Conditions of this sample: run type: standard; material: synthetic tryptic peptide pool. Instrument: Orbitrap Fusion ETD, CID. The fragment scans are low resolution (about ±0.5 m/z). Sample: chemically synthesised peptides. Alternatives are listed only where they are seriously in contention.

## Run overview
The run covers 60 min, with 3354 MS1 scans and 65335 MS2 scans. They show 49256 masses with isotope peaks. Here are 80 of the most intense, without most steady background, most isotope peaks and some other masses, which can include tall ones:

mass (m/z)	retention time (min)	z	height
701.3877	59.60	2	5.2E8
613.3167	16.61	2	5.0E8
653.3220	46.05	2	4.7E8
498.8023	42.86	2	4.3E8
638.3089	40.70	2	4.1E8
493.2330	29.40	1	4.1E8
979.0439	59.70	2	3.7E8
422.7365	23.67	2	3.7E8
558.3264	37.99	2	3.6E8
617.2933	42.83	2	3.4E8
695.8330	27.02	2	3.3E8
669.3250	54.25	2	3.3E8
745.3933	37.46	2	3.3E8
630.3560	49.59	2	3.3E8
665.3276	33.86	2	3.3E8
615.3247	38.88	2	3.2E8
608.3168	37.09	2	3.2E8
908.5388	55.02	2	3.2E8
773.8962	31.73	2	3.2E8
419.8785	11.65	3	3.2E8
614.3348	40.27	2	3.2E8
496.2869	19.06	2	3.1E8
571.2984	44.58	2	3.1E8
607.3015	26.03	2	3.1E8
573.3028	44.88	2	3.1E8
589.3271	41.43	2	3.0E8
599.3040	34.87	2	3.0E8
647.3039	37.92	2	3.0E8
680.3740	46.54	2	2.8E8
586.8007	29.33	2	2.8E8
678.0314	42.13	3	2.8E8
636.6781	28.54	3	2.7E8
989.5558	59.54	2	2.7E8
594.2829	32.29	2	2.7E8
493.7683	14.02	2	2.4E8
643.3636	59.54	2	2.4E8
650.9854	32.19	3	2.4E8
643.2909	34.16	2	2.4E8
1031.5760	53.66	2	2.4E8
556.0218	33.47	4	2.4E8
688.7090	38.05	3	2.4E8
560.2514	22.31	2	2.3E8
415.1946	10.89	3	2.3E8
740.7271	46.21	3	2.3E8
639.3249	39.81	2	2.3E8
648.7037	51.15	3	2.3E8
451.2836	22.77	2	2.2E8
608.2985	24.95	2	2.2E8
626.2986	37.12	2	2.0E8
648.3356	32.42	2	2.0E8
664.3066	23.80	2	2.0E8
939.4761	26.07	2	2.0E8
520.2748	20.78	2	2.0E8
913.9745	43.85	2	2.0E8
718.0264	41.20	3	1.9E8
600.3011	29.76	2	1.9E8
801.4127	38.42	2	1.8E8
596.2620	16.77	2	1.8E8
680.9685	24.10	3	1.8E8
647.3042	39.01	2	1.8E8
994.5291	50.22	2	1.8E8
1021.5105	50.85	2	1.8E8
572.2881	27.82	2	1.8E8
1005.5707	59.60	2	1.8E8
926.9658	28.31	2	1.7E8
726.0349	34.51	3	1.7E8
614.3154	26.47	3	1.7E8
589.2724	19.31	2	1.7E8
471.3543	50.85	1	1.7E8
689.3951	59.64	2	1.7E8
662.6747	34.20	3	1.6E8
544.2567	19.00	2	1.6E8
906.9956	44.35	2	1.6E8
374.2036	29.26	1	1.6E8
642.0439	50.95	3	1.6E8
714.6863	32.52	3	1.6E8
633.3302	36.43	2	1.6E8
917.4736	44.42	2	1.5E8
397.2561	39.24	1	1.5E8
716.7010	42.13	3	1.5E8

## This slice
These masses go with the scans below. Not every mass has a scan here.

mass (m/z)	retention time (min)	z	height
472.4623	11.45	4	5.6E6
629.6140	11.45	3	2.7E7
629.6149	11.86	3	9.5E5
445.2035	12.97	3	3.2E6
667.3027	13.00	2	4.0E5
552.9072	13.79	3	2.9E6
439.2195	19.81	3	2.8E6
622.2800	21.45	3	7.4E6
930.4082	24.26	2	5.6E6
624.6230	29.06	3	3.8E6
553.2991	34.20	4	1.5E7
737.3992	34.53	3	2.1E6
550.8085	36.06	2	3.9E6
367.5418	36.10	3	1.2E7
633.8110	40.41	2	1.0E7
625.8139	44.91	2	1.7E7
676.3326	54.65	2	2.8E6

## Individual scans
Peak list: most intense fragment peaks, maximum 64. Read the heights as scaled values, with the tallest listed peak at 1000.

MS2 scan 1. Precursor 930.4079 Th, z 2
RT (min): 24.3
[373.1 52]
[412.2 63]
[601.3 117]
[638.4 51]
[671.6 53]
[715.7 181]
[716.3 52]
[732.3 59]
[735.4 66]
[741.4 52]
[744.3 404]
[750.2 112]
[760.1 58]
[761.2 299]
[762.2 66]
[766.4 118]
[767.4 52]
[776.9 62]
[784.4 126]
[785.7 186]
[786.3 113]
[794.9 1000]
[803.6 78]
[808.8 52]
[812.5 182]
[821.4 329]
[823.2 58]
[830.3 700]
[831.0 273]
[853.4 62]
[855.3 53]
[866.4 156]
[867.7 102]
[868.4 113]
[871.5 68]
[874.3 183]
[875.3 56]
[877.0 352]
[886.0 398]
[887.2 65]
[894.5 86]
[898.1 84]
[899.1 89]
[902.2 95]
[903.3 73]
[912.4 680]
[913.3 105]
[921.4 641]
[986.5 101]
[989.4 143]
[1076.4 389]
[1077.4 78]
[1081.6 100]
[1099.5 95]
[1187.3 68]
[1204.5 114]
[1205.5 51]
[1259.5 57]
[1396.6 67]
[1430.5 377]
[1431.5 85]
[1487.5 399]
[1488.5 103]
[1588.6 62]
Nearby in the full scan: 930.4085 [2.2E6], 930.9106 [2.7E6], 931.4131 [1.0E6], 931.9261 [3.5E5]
Assignments: 601.3 is y6, 761.2 is y7, 874.3 is y8, 989.4 is y9, 1076.4 is y10, 1204.5 is y11, 1430.5 is y13, 715.7 is y13++, 1487.5 is y14, 744.3 is y14++, 1588.6 is y15, 794.9 is y15++, 830.3 is y16++, 373.1 is b4, 784.4 is b8, 871.5 is b9, 986.5 is b10, 1099.5 is b11, 1259.5 is b12, 1396.6 is b13, 886.0 is b17++, 1187.3 is y11-NH3, 735.4 is y14-H2O++, 412.2 is b5-H2O, 638.4 is b7-H2O, 766.4 is b8-H2O, 853.4 is b9-H2O, 1081.6 is b11-H2O, 821.4 is b16++ or y16-H2O++, 921.4 is precursor-H2O++, 762.2 is y7 iso1, 875.3 is y8 iso1, 1077.4 is y10 iso1, 1205.5 is y11 iso1, 1431.5 is y13 iso1, 1488.5 is y14 iso1
Best candidate: SLATGPEQSDIC[+57.0215]HTGSEA (confidence 99%)

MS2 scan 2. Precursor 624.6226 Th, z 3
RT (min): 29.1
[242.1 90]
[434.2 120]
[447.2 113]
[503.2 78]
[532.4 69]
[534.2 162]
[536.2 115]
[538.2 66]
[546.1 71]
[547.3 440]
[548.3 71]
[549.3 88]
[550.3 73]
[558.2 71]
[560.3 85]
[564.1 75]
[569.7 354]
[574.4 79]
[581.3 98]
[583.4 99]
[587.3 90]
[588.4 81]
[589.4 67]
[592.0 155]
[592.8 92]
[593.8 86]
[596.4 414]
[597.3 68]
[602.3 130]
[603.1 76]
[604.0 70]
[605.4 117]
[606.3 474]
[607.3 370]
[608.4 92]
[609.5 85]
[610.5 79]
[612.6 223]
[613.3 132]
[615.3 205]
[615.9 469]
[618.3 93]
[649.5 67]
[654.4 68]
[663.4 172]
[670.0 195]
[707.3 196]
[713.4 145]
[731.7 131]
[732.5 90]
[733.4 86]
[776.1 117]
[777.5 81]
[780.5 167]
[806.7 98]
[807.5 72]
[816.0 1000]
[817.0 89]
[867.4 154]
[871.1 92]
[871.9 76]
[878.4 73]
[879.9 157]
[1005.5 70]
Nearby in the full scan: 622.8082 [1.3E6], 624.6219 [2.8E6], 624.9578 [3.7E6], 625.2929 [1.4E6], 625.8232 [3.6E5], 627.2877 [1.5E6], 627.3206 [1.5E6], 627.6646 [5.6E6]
Assignments: 707.3 is y5, 867.4 is y6, 434.2 is y6++, 731.7 is y11++, 780.5 is y12++, 816.0 is y13++, 879.9 is y14++, 242.1 is b2, 1005.5 is b9, 503.2 is b9++, 583.4 is b10++, 776.1 is b13++, 569.7 is b14+++, 532.4 is y8-H2O++, 574.4 is b10-H2O++, 547.3 is y4 or b5, 663.4 is y10++ or b11++
Best candidate: IQAPHEDLTC[+57.0215]C[+57.0215]PQRF (confidence 99%)

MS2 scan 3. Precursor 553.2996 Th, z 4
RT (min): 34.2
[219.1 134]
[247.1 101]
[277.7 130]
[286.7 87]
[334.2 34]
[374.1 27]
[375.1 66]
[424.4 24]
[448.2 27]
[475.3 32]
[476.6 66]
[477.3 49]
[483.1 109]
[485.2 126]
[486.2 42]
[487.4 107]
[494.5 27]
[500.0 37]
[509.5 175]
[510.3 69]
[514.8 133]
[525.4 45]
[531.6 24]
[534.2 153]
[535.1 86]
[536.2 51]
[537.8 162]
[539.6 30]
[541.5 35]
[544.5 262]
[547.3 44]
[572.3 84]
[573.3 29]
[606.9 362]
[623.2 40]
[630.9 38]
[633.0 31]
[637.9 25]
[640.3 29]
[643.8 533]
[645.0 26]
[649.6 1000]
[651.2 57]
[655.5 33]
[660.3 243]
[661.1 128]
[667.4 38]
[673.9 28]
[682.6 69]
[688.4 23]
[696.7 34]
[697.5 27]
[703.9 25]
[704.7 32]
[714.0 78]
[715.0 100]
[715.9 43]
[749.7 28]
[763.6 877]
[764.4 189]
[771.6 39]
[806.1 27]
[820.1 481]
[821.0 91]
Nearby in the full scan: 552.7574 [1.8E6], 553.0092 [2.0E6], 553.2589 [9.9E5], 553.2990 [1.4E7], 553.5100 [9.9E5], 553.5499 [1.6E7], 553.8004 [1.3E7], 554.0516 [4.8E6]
Assignments: 374.1 is y3, 475.3 is y4, 572.3 is y5, 286.7 is y5++, 483.1 is y13+++, 247.1 is b2, 375.1 is b3, 649.6 is b11++, 763.6 is b13++, 509.5 is b13+++, 820.1 is b14++, 667.4 is y6-H2O, 715.0 is y13-H2O++, 219.1 is a2, 573.3 is y5 iso1
Best candidate: FVQYLISAHHTEVLPTAQR (confidence 99%)

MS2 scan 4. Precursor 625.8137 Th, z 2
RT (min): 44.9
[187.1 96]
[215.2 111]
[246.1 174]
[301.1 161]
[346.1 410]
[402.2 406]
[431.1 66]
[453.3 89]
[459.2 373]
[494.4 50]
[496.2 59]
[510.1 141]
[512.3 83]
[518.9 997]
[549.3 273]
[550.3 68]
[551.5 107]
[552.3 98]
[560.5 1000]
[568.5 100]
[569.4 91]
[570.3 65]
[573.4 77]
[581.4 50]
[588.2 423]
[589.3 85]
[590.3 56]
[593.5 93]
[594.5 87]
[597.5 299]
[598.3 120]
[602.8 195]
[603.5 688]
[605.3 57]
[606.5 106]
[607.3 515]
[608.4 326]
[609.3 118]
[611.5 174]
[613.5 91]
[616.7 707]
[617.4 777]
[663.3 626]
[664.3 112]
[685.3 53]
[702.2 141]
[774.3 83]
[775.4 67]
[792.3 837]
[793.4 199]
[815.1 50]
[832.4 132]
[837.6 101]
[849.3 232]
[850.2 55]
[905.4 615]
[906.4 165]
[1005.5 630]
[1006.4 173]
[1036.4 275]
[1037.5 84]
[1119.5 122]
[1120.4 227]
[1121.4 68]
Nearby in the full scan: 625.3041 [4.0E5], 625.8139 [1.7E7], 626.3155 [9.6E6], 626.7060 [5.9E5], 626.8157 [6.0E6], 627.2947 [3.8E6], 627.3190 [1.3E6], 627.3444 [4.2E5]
Assignments: 246.1 is y2, 402.2 is y3, 549.3 is y4, 663.3 is y5, 792.3 is y6, 905.4 is y7, 453.3 is y7++, 1036.4 is y8, 518.9 is y8++, 568.5 is y9++, 215.2 is b2, 346.1 is b3, 459.2 is b4, 588.2 is b5, 702.2 is b6, 849.3 is b7, 1005.5 is b8, 1119.5 is b9, 685.3 is b6-NH3, 832.4 is b7-NH3, 187.1 is a2, 431.1 is a4, 616.7 is precursor-H2O++, 550.3 is y4 iso1, 589.3 is b5 iso1, 664.3 is y5 iso1, 793.4 is y6 iso1, 850.2 is b7 iso1, 906.4 is y7 iso1, 1006.4 is b8 iso1, 1037.5 is y8 iso1
Best candidate: DVMLENFRNL (confidence 99%)

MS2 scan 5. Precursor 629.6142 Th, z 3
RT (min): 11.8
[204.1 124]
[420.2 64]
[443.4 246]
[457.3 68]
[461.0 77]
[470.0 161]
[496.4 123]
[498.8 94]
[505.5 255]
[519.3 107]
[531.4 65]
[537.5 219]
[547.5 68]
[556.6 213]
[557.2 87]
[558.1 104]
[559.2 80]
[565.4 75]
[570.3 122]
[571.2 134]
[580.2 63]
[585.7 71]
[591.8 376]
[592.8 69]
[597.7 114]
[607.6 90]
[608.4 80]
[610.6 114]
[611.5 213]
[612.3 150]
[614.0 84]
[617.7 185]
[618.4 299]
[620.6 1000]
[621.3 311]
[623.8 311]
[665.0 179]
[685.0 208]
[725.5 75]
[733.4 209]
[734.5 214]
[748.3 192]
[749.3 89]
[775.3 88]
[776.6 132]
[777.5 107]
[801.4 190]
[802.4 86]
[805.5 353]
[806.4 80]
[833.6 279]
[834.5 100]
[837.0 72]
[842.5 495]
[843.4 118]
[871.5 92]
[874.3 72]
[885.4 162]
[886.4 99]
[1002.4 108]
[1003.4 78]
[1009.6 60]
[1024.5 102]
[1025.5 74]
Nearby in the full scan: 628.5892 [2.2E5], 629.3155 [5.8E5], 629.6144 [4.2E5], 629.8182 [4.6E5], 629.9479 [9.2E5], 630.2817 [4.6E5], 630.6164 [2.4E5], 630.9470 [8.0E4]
Assignments: 204.1 is y2, 420.2 is y4, 519.3 is y5, 748.3 is y7, 885.4 is y8, 443.4 is y8++, 557.2 is y10++, 665.0 is y12++, 733.4 is y13++, 805.5 is y15++, 537.5 is y15+++, 591.8 is y16+++, 775.3 is b8, 874.3 is b9, 1002.4 is b10, 570.3 is b11++, 685.0 is b13++, 734.5 is b14++, 842.5 is b16++, 833.6 is b16-H2O++, 618.4 is b12-H2O++ or a7, 623.8 is precursor-H2O+++, 749.3 is y7 iso1, 886.4 is y8 iso1, 1003.4 is b10 iso1
Best candidate: GGYGSHSEVQHNDVSEGK (confidence 99%)

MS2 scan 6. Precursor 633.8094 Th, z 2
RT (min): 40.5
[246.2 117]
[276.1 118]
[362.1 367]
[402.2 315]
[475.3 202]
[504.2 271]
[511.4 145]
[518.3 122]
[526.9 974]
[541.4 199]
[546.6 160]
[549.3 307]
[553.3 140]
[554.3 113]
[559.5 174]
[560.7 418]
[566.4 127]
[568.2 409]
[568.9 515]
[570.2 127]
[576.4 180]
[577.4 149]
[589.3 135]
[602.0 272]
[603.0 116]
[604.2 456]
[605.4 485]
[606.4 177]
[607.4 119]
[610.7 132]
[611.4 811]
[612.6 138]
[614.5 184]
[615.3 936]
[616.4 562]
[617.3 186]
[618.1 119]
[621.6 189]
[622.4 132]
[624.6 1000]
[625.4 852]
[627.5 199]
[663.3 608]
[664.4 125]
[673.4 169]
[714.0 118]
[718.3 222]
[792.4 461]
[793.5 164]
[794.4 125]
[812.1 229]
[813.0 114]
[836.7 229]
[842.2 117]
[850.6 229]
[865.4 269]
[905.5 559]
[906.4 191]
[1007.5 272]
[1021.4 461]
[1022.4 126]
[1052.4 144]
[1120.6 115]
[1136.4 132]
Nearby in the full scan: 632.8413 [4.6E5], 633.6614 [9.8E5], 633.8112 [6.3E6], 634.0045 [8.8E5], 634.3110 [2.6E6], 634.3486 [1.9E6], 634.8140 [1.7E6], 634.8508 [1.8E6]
Relative to scan 4, this peptide measures about 15.99 Da heavier. Shared peaks include scan 4's y2, y3, y4, y5, y6 and y7. Moved by the same mass: scan 4's b3 to 362.1, b4 to 475.3, b5 to 604.2, b6 to 718.3, b7 to 865.4.
Assignments: 246.2 is y2, 402.2 is y3, 549.3 is y4, 663.3 is y5, 792.4 is y6, 905.5 is y7, 1052.4 is y8, 526.9 is y8++, 576.4 is y9++, 362.1 is b3, 475.3 is b4, 604.2 is b5, 718.3 is b6, 865.4 is b7, 1021.4 is b8, 568.2 is b9++, 624.6 is precursor-H2O++, 664.4 is y5 iso1, 793.5 is y6 iso1, 906.4 is y7 iso1, 1022.4 is b8 iso1
Best candidate: DVM[+15.9949]LENFRNL (confidence 99%)

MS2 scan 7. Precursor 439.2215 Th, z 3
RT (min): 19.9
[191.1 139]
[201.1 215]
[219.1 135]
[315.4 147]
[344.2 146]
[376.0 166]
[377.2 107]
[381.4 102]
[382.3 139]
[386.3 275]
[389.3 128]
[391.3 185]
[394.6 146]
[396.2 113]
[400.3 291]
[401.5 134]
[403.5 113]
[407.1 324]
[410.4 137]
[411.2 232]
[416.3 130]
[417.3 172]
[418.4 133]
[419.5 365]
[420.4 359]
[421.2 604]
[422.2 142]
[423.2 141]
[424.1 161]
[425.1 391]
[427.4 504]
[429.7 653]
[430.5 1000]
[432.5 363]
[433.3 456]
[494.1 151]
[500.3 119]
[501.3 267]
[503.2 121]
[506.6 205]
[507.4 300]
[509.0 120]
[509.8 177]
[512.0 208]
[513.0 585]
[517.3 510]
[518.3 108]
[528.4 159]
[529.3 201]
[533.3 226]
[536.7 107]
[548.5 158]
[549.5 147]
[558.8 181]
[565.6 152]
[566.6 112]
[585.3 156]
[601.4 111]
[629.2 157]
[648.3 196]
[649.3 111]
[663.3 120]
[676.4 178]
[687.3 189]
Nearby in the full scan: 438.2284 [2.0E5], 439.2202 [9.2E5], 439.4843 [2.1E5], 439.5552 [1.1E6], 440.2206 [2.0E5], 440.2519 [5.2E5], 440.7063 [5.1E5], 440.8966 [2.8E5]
Assignments: 389.3 is y3, 517.3 is y4, 687.3 is y6, 500.3 is b5, 629.2 is b6, 315.4 is b6++, 585.3 is b11++, 433.3 is precursor-H2O+++, 518.3 is y4 iso1
Best candidate: SHSSTEGLQELK (confidence 99%)

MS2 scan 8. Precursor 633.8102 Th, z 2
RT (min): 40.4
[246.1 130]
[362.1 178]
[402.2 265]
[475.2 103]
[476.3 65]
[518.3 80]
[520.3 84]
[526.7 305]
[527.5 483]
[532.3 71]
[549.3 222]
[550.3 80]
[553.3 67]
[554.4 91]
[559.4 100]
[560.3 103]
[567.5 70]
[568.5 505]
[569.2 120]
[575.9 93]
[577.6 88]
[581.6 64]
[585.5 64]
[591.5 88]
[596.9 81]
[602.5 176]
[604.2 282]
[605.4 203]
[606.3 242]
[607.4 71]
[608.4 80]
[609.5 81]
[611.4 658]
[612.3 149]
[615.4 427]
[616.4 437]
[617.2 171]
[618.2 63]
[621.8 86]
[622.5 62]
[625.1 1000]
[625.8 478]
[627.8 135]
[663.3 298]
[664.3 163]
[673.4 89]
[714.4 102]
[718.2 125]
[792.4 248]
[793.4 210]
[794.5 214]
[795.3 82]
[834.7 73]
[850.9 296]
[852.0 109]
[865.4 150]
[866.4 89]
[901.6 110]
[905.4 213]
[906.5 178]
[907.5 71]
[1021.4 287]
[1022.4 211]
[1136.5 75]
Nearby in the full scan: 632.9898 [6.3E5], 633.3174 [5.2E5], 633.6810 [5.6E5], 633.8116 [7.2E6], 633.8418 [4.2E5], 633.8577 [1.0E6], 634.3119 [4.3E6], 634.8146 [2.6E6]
Same precursor as scan 6 and at about the same time. The peaks in common include scan 6's b9++, y2, y3, y4, y5, y6, y7 and y8++.
Assignments: 246.1 is y2, 402.2 is y3, 549.3 is y4, 663.3 is y5, 792.4 is y6, 905.4 is y7, 526.7 is y8++, 362.1 is b3, 475.2 is b4, 604.2 is b5, 718.2 is b6, 865.4 is b7, 1021.4 is b8, 568.5 is b9++, 532.3 is y4-NH3, 625.1 is precursor-H2O++, 550.3 is y4 iso1, 664.3 is y5 iso1, 866.4 is b7 iso1, 1022.4 is b8 iso1
Best candidate: DVM[+15.9949]LENFRNL (confidence 99%)

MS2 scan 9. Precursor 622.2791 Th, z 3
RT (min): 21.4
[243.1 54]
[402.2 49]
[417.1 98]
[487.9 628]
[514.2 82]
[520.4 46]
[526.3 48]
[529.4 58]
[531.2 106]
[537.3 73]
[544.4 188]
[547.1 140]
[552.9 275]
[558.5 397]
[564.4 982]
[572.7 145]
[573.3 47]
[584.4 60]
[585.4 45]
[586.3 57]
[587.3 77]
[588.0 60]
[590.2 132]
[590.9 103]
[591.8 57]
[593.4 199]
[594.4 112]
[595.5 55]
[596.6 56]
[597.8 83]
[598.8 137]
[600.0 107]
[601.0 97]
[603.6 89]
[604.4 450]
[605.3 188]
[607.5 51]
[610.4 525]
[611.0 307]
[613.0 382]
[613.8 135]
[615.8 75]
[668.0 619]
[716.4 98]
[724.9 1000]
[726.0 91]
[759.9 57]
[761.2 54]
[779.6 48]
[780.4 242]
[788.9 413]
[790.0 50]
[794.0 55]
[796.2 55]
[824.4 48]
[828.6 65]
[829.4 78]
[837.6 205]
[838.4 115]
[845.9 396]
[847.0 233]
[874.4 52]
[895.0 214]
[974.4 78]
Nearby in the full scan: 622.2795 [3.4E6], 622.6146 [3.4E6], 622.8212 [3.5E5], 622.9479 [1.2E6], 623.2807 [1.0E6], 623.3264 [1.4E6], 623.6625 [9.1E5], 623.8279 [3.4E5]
Assignments: 974.4 is y9, 487.9 is y9++, 544.4 is y10++, 668.0 is y12++, 724.9 is y13++, 788.9 is y14++, 845.9 is y15++, 564.4 is y15+++, 593.4 is y16+++, 417.1 is b4, 531.2 is b5, 514.2 is b5-NH3, 761.2 is b7-NH3, 874.4 is b8-NH3, 529.4 is b10-H2O++, 590.2 is a6, 597.8 is b11-H2O++ or b16+++
Best candidate: SSNQNSC[+57.0215]LPSHELTHPG (confidence 99%)

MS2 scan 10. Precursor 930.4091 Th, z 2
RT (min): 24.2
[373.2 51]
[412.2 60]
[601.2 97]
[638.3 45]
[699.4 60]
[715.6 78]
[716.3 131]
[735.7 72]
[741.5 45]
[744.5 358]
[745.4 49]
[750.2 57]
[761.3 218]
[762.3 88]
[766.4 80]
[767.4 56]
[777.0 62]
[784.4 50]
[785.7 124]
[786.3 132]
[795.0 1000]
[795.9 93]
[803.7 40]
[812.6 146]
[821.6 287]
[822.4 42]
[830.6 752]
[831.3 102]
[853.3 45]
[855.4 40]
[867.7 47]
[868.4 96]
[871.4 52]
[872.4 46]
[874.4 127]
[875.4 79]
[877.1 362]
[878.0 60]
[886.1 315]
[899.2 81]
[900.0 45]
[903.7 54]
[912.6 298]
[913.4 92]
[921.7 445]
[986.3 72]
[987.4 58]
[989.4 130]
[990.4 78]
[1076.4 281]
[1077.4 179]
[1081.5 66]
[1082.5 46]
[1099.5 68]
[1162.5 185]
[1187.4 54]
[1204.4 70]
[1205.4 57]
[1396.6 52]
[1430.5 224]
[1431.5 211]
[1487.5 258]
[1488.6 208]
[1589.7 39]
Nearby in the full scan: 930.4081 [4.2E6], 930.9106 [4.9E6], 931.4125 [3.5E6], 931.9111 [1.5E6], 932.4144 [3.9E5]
The same precursor as scan 1 and at about the same time. Shared peaks include scan 1's y9, y10, y11, y13, y14, y14++, y15++ and y16++.
Assignments: 601.2 is y6, 761.3 is y7, 874.4 is y8, 989.4 is y9, 1076.4 is y10, 1204.4 is y11, 1430.5 is y13, 1487.5 is y14, 744.5 is y14++, 795.0 is y15++, 830.6 is y16++, 373.2 is b4, 784.4 is b8, 871.4 is b9, 986.3 is b10, 1099.5 is b11, 1396.6 is b13, 886.1 is b17++, 1187.4 is y11-NH3, 412.2 is b5-H2O, 638.3 is b7-H2O, 766.4 is b8-H2O, 853.3 is b9-H2O, 1081.5 is b11-H2O, 877.1 is b17-H2O++, 921.7 is precursor-H2O++, 762.3 is y7 iso1, 875.4 is y8 iso1, 990.4 is y9 iso1, 1077.4 is y10 iso1, 1205.4 is y11 iso1, 1431.5 is y13 iso1, 1488.6 is y14 iso1
Best candidate: SLATGPEQSDIC[+57.0215]HTGSEA (confidence 99%)

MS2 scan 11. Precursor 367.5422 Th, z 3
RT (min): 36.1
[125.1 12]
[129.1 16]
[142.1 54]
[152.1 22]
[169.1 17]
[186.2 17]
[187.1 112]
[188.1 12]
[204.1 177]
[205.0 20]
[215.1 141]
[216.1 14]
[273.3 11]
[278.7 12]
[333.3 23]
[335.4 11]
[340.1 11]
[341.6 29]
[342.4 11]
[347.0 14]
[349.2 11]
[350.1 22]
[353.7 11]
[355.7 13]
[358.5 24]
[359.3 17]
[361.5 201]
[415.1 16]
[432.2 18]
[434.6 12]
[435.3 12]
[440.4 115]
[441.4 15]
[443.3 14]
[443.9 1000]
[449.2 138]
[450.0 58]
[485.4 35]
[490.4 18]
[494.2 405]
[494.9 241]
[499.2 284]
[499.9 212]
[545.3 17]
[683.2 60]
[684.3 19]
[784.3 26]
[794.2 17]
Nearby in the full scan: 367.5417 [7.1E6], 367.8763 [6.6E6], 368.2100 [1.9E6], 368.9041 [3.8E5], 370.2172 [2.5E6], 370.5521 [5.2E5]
Assignments: 204.1 is y2, 341.6 is y6++, 443.9 is y8++, 494.2 is y9++, 215.1 is b2, 449.2 is b8++, 485.4 is y9-H2O++, 440.4 is b8-H2O++, 187.1 is a2 or y2-NH3, 361.5 is precursor-H2O+++
Best candidate: LTGFHLLDGK (confidence 99%)

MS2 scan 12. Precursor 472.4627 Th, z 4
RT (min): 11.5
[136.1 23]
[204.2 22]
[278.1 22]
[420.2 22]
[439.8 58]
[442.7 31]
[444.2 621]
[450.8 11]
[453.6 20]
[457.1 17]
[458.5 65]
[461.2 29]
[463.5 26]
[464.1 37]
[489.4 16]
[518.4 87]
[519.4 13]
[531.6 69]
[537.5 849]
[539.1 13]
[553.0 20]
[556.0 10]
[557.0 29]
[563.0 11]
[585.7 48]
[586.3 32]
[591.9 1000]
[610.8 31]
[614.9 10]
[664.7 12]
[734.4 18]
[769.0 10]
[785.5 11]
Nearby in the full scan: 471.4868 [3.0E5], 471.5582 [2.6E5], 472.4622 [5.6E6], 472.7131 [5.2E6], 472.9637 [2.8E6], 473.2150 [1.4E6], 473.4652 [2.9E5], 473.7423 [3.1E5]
Same neutral mass as scan 5, at another charge and at about the same time. Shared peaks include that scan's y2, y4, y10++, y15+++ and y16+++.
Assignments: 204.2 is y2, 420.2 is y4, 557.0 is y10++, 518.4 is y14+++, 537.5 is y15+++, 591.9 is y16+++, 610.8 is y17+++, 278.1 is b3, 136.1 is imm. Y
Best candidate: GGYGSHSEVQHNDVSEGK (confidence 99%)

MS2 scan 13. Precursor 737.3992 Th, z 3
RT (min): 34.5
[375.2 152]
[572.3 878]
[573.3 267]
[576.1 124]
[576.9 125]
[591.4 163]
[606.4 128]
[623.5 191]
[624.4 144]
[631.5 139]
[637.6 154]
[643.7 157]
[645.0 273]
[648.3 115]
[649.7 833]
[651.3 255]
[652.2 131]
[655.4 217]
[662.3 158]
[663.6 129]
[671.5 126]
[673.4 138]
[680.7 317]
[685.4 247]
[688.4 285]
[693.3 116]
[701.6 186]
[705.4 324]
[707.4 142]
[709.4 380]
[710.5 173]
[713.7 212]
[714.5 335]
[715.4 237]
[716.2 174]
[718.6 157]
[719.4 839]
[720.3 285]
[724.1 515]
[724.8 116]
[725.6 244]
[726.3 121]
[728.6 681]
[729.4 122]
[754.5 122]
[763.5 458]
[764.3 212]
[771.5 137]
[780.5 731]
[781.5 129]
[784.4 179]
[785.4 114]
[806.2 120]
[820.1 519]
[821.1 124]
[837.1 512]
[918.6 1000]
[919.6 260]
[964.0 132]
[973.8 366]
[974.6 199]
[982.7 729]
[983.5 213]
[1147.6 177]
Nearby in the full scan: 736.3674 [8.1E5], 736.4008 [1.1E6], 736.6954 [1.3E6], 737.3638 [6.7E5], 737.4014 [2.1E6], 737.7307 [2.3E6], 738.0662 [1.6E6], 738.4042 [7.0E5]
Same neutral mass as scan 3, at another charge and at about the same time. The peaks in common include scan 3's b3, b11++, b13++, b14++ and y5.
Assignments: 572.3 is y5, 685.4 is y6, 784.4 is y7, 645.0 is y11++, 680.7 is y12++, 724.1 is y13++, 780.5 is y14++, 837.1 is y15++, 918.6 is y16++, 982.7 is y17++, 375.2 is b3, 651.3 is b5, 649.7 is b11++, 763.5 is b13++, 820.1 is b14++, 573.3 is y5 iso1, 652.2 is b5 iso1, 785.4 is y7 iso1
Best candidate: FVQYLISAHHTEVLPTAQR (confidence 99%)

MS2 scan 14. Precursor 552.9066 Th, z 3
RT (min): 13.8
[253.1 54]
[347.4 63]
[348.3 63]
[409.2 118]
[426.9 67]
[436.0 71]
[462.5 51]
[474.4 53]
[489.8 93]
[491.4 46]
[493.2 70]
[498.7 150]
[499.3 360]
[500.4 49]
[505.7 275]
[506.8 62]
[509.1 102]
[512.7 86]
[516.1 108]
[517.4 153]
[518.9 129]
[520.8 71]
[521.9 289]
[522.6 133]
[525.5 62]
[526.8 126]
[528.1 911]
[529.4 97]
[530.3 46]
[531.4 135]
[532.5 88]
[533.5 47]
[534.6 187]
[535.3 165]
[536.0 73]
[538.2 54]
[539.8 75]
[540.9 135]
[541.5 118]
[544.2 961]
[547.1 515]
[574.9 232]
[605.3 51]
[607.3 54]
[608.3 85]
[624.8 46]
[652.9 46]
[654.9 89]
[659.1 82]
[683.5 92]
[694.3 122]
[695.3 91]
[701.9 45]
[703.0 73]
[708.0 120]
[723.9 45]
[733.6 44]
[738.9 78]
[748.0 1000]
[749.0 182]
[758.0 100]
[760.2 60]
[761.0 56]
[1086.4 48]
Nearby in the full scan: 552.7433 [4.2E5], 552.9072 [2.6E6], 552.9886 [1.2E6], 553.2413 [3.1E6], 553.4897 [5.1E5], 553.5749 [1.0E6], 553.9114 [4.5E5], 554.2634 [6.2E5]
Assignments: 509.1 is y5, 462.5 is y8++, 526.8 is y9++, 624.8 is y11++, 703.0 is y13++, 760.2 is y14++, 253.1 is b2, 409.2 is b4, 605.3 is b6, 517.4 is b9++, 574.9 is b10++, 654.9 is b11++, 683.5 is b12++, 748.0 is b13++, 499.3 is b13+++, 528.1 is b14+++, 547.1 is precursor-H2O+++
Best candidate: HDGVPVKHYDC[+57.0215]GESG (confidence 99%)

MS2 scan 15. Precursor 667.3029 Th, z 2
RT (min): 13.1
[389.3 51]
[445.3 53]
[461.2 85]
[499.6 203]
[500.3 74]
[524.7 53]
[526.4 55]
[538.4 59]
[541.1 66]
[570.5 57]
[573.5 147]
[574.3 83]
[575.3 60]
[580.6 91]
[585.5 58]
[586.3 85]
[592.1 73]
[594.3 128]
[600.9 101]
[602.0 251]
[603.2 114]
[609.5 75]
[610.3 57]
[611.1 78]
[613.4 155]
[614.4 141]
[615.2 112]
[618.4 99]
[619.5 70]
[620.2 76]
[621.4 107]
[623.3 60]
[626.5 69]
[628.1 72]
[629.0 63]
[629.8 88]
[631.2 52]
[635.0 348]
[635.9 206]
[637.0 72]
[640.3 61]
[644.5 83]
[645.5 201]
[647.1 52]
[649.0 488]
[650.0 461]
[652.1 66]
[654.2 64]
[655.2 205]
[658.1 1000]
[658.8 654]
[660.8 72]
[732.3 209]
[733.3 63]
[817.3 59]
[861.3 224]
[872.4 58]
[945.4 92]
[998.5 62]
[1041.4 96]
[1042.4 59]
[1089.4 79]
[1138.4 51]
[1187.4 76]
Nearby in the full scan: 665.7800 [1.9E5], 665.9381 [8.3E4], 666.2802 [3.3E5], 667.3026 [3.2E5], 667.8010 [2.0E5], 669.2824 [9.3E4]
Assignments: 389.3 is y3, 645.5 is y5, 732.3 is y6, 861.3 is y7, 998.5 is y8, 573.5 is y9++, 817.3 is b7, 945.4 is b8, 1187.4 is b10, 594.3 is b10++, 1041.4 is b9-H2O, 445.3 is a4, 602.0 is b5 or y10++, 658.1 is precursor-H2O++, 733.3 is y6 iso1
Best candidate: MGFHESQQNQK (confidence 99%)

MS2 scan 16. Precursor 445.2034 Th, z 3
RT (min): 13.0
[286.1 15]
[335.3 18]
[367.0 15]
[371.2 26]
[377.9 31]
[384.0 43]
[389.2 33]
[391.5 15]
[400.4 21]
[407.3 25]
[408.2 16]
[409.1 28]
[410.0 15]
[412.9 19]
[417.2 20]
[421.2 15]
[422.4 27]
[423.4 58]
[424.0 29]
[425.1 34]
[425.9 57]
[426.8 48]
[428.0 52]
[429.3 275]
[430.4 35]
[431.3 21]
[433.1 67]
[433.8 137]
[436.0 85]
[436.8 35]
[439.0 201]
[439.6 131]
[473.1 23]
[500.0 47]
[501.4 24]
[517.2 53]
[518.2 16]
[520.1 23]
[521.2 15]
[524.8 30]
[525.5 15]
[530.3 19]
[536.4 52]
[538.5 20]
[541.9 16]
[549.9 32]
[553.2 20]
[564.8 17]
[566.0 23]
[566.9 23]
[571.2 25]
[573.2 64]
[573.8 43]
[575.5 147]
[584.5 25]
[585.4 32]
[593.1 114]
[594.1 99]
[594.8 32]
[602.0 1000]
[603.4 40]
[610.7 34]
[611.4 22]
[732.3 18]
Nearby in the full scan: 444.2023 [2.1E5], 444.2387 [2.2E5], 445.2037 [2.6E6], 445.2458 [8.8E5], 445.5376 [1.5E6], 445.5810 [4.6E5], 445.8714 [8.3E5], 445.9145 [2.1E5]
Assignments: 389.2 is y3, 517.2 is y4, 602.0 is y10++, 593.1 is y10-H2O++ or y10-NH3++, 439.6 is precursor-H2O+++, 518.2 is y4 iso1
Best candidate: MGFHESQQNQK (confidence 99%)

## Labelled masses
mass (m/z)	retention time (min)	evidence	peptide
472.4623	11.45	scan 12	GGYGSHSEVQHNDVSEGK
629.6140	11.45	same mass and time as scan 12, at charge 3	GGYGSHSEVQHNDVSEGK
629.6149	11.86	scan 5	GGYGSHSEVQHNDVSEGK
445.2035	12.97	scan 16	MGFHESQQNQK
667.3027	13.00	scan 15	MGFHESQQNQK
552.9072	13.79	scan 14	HDGVPVKHYDC[+57.0215]GESG
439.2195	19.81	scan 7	SHSSTEGLQELK
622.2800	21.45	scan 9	SSNQNSC[+57.0215]LPSHELTHPG
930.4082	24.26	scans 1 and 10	SLATGPEQSDIC[+57.0215]HTGSEA
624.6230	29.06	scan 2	IQAPHEDLTC[+57.0215]C[+57.0215]PQRF
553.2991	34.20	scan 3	FVQYLISAHHTEVLPTAQR
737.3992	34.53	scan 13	FVQYLISAHHTEVLPTAQR
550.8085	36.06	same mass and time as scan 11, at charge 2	LTGFHLLDGK
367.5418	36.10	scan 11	LTGFHLLDGK
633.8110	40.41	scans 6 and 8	DVM[+15.9949]LENFRNL
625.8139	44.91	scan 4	DVMLENFRNL
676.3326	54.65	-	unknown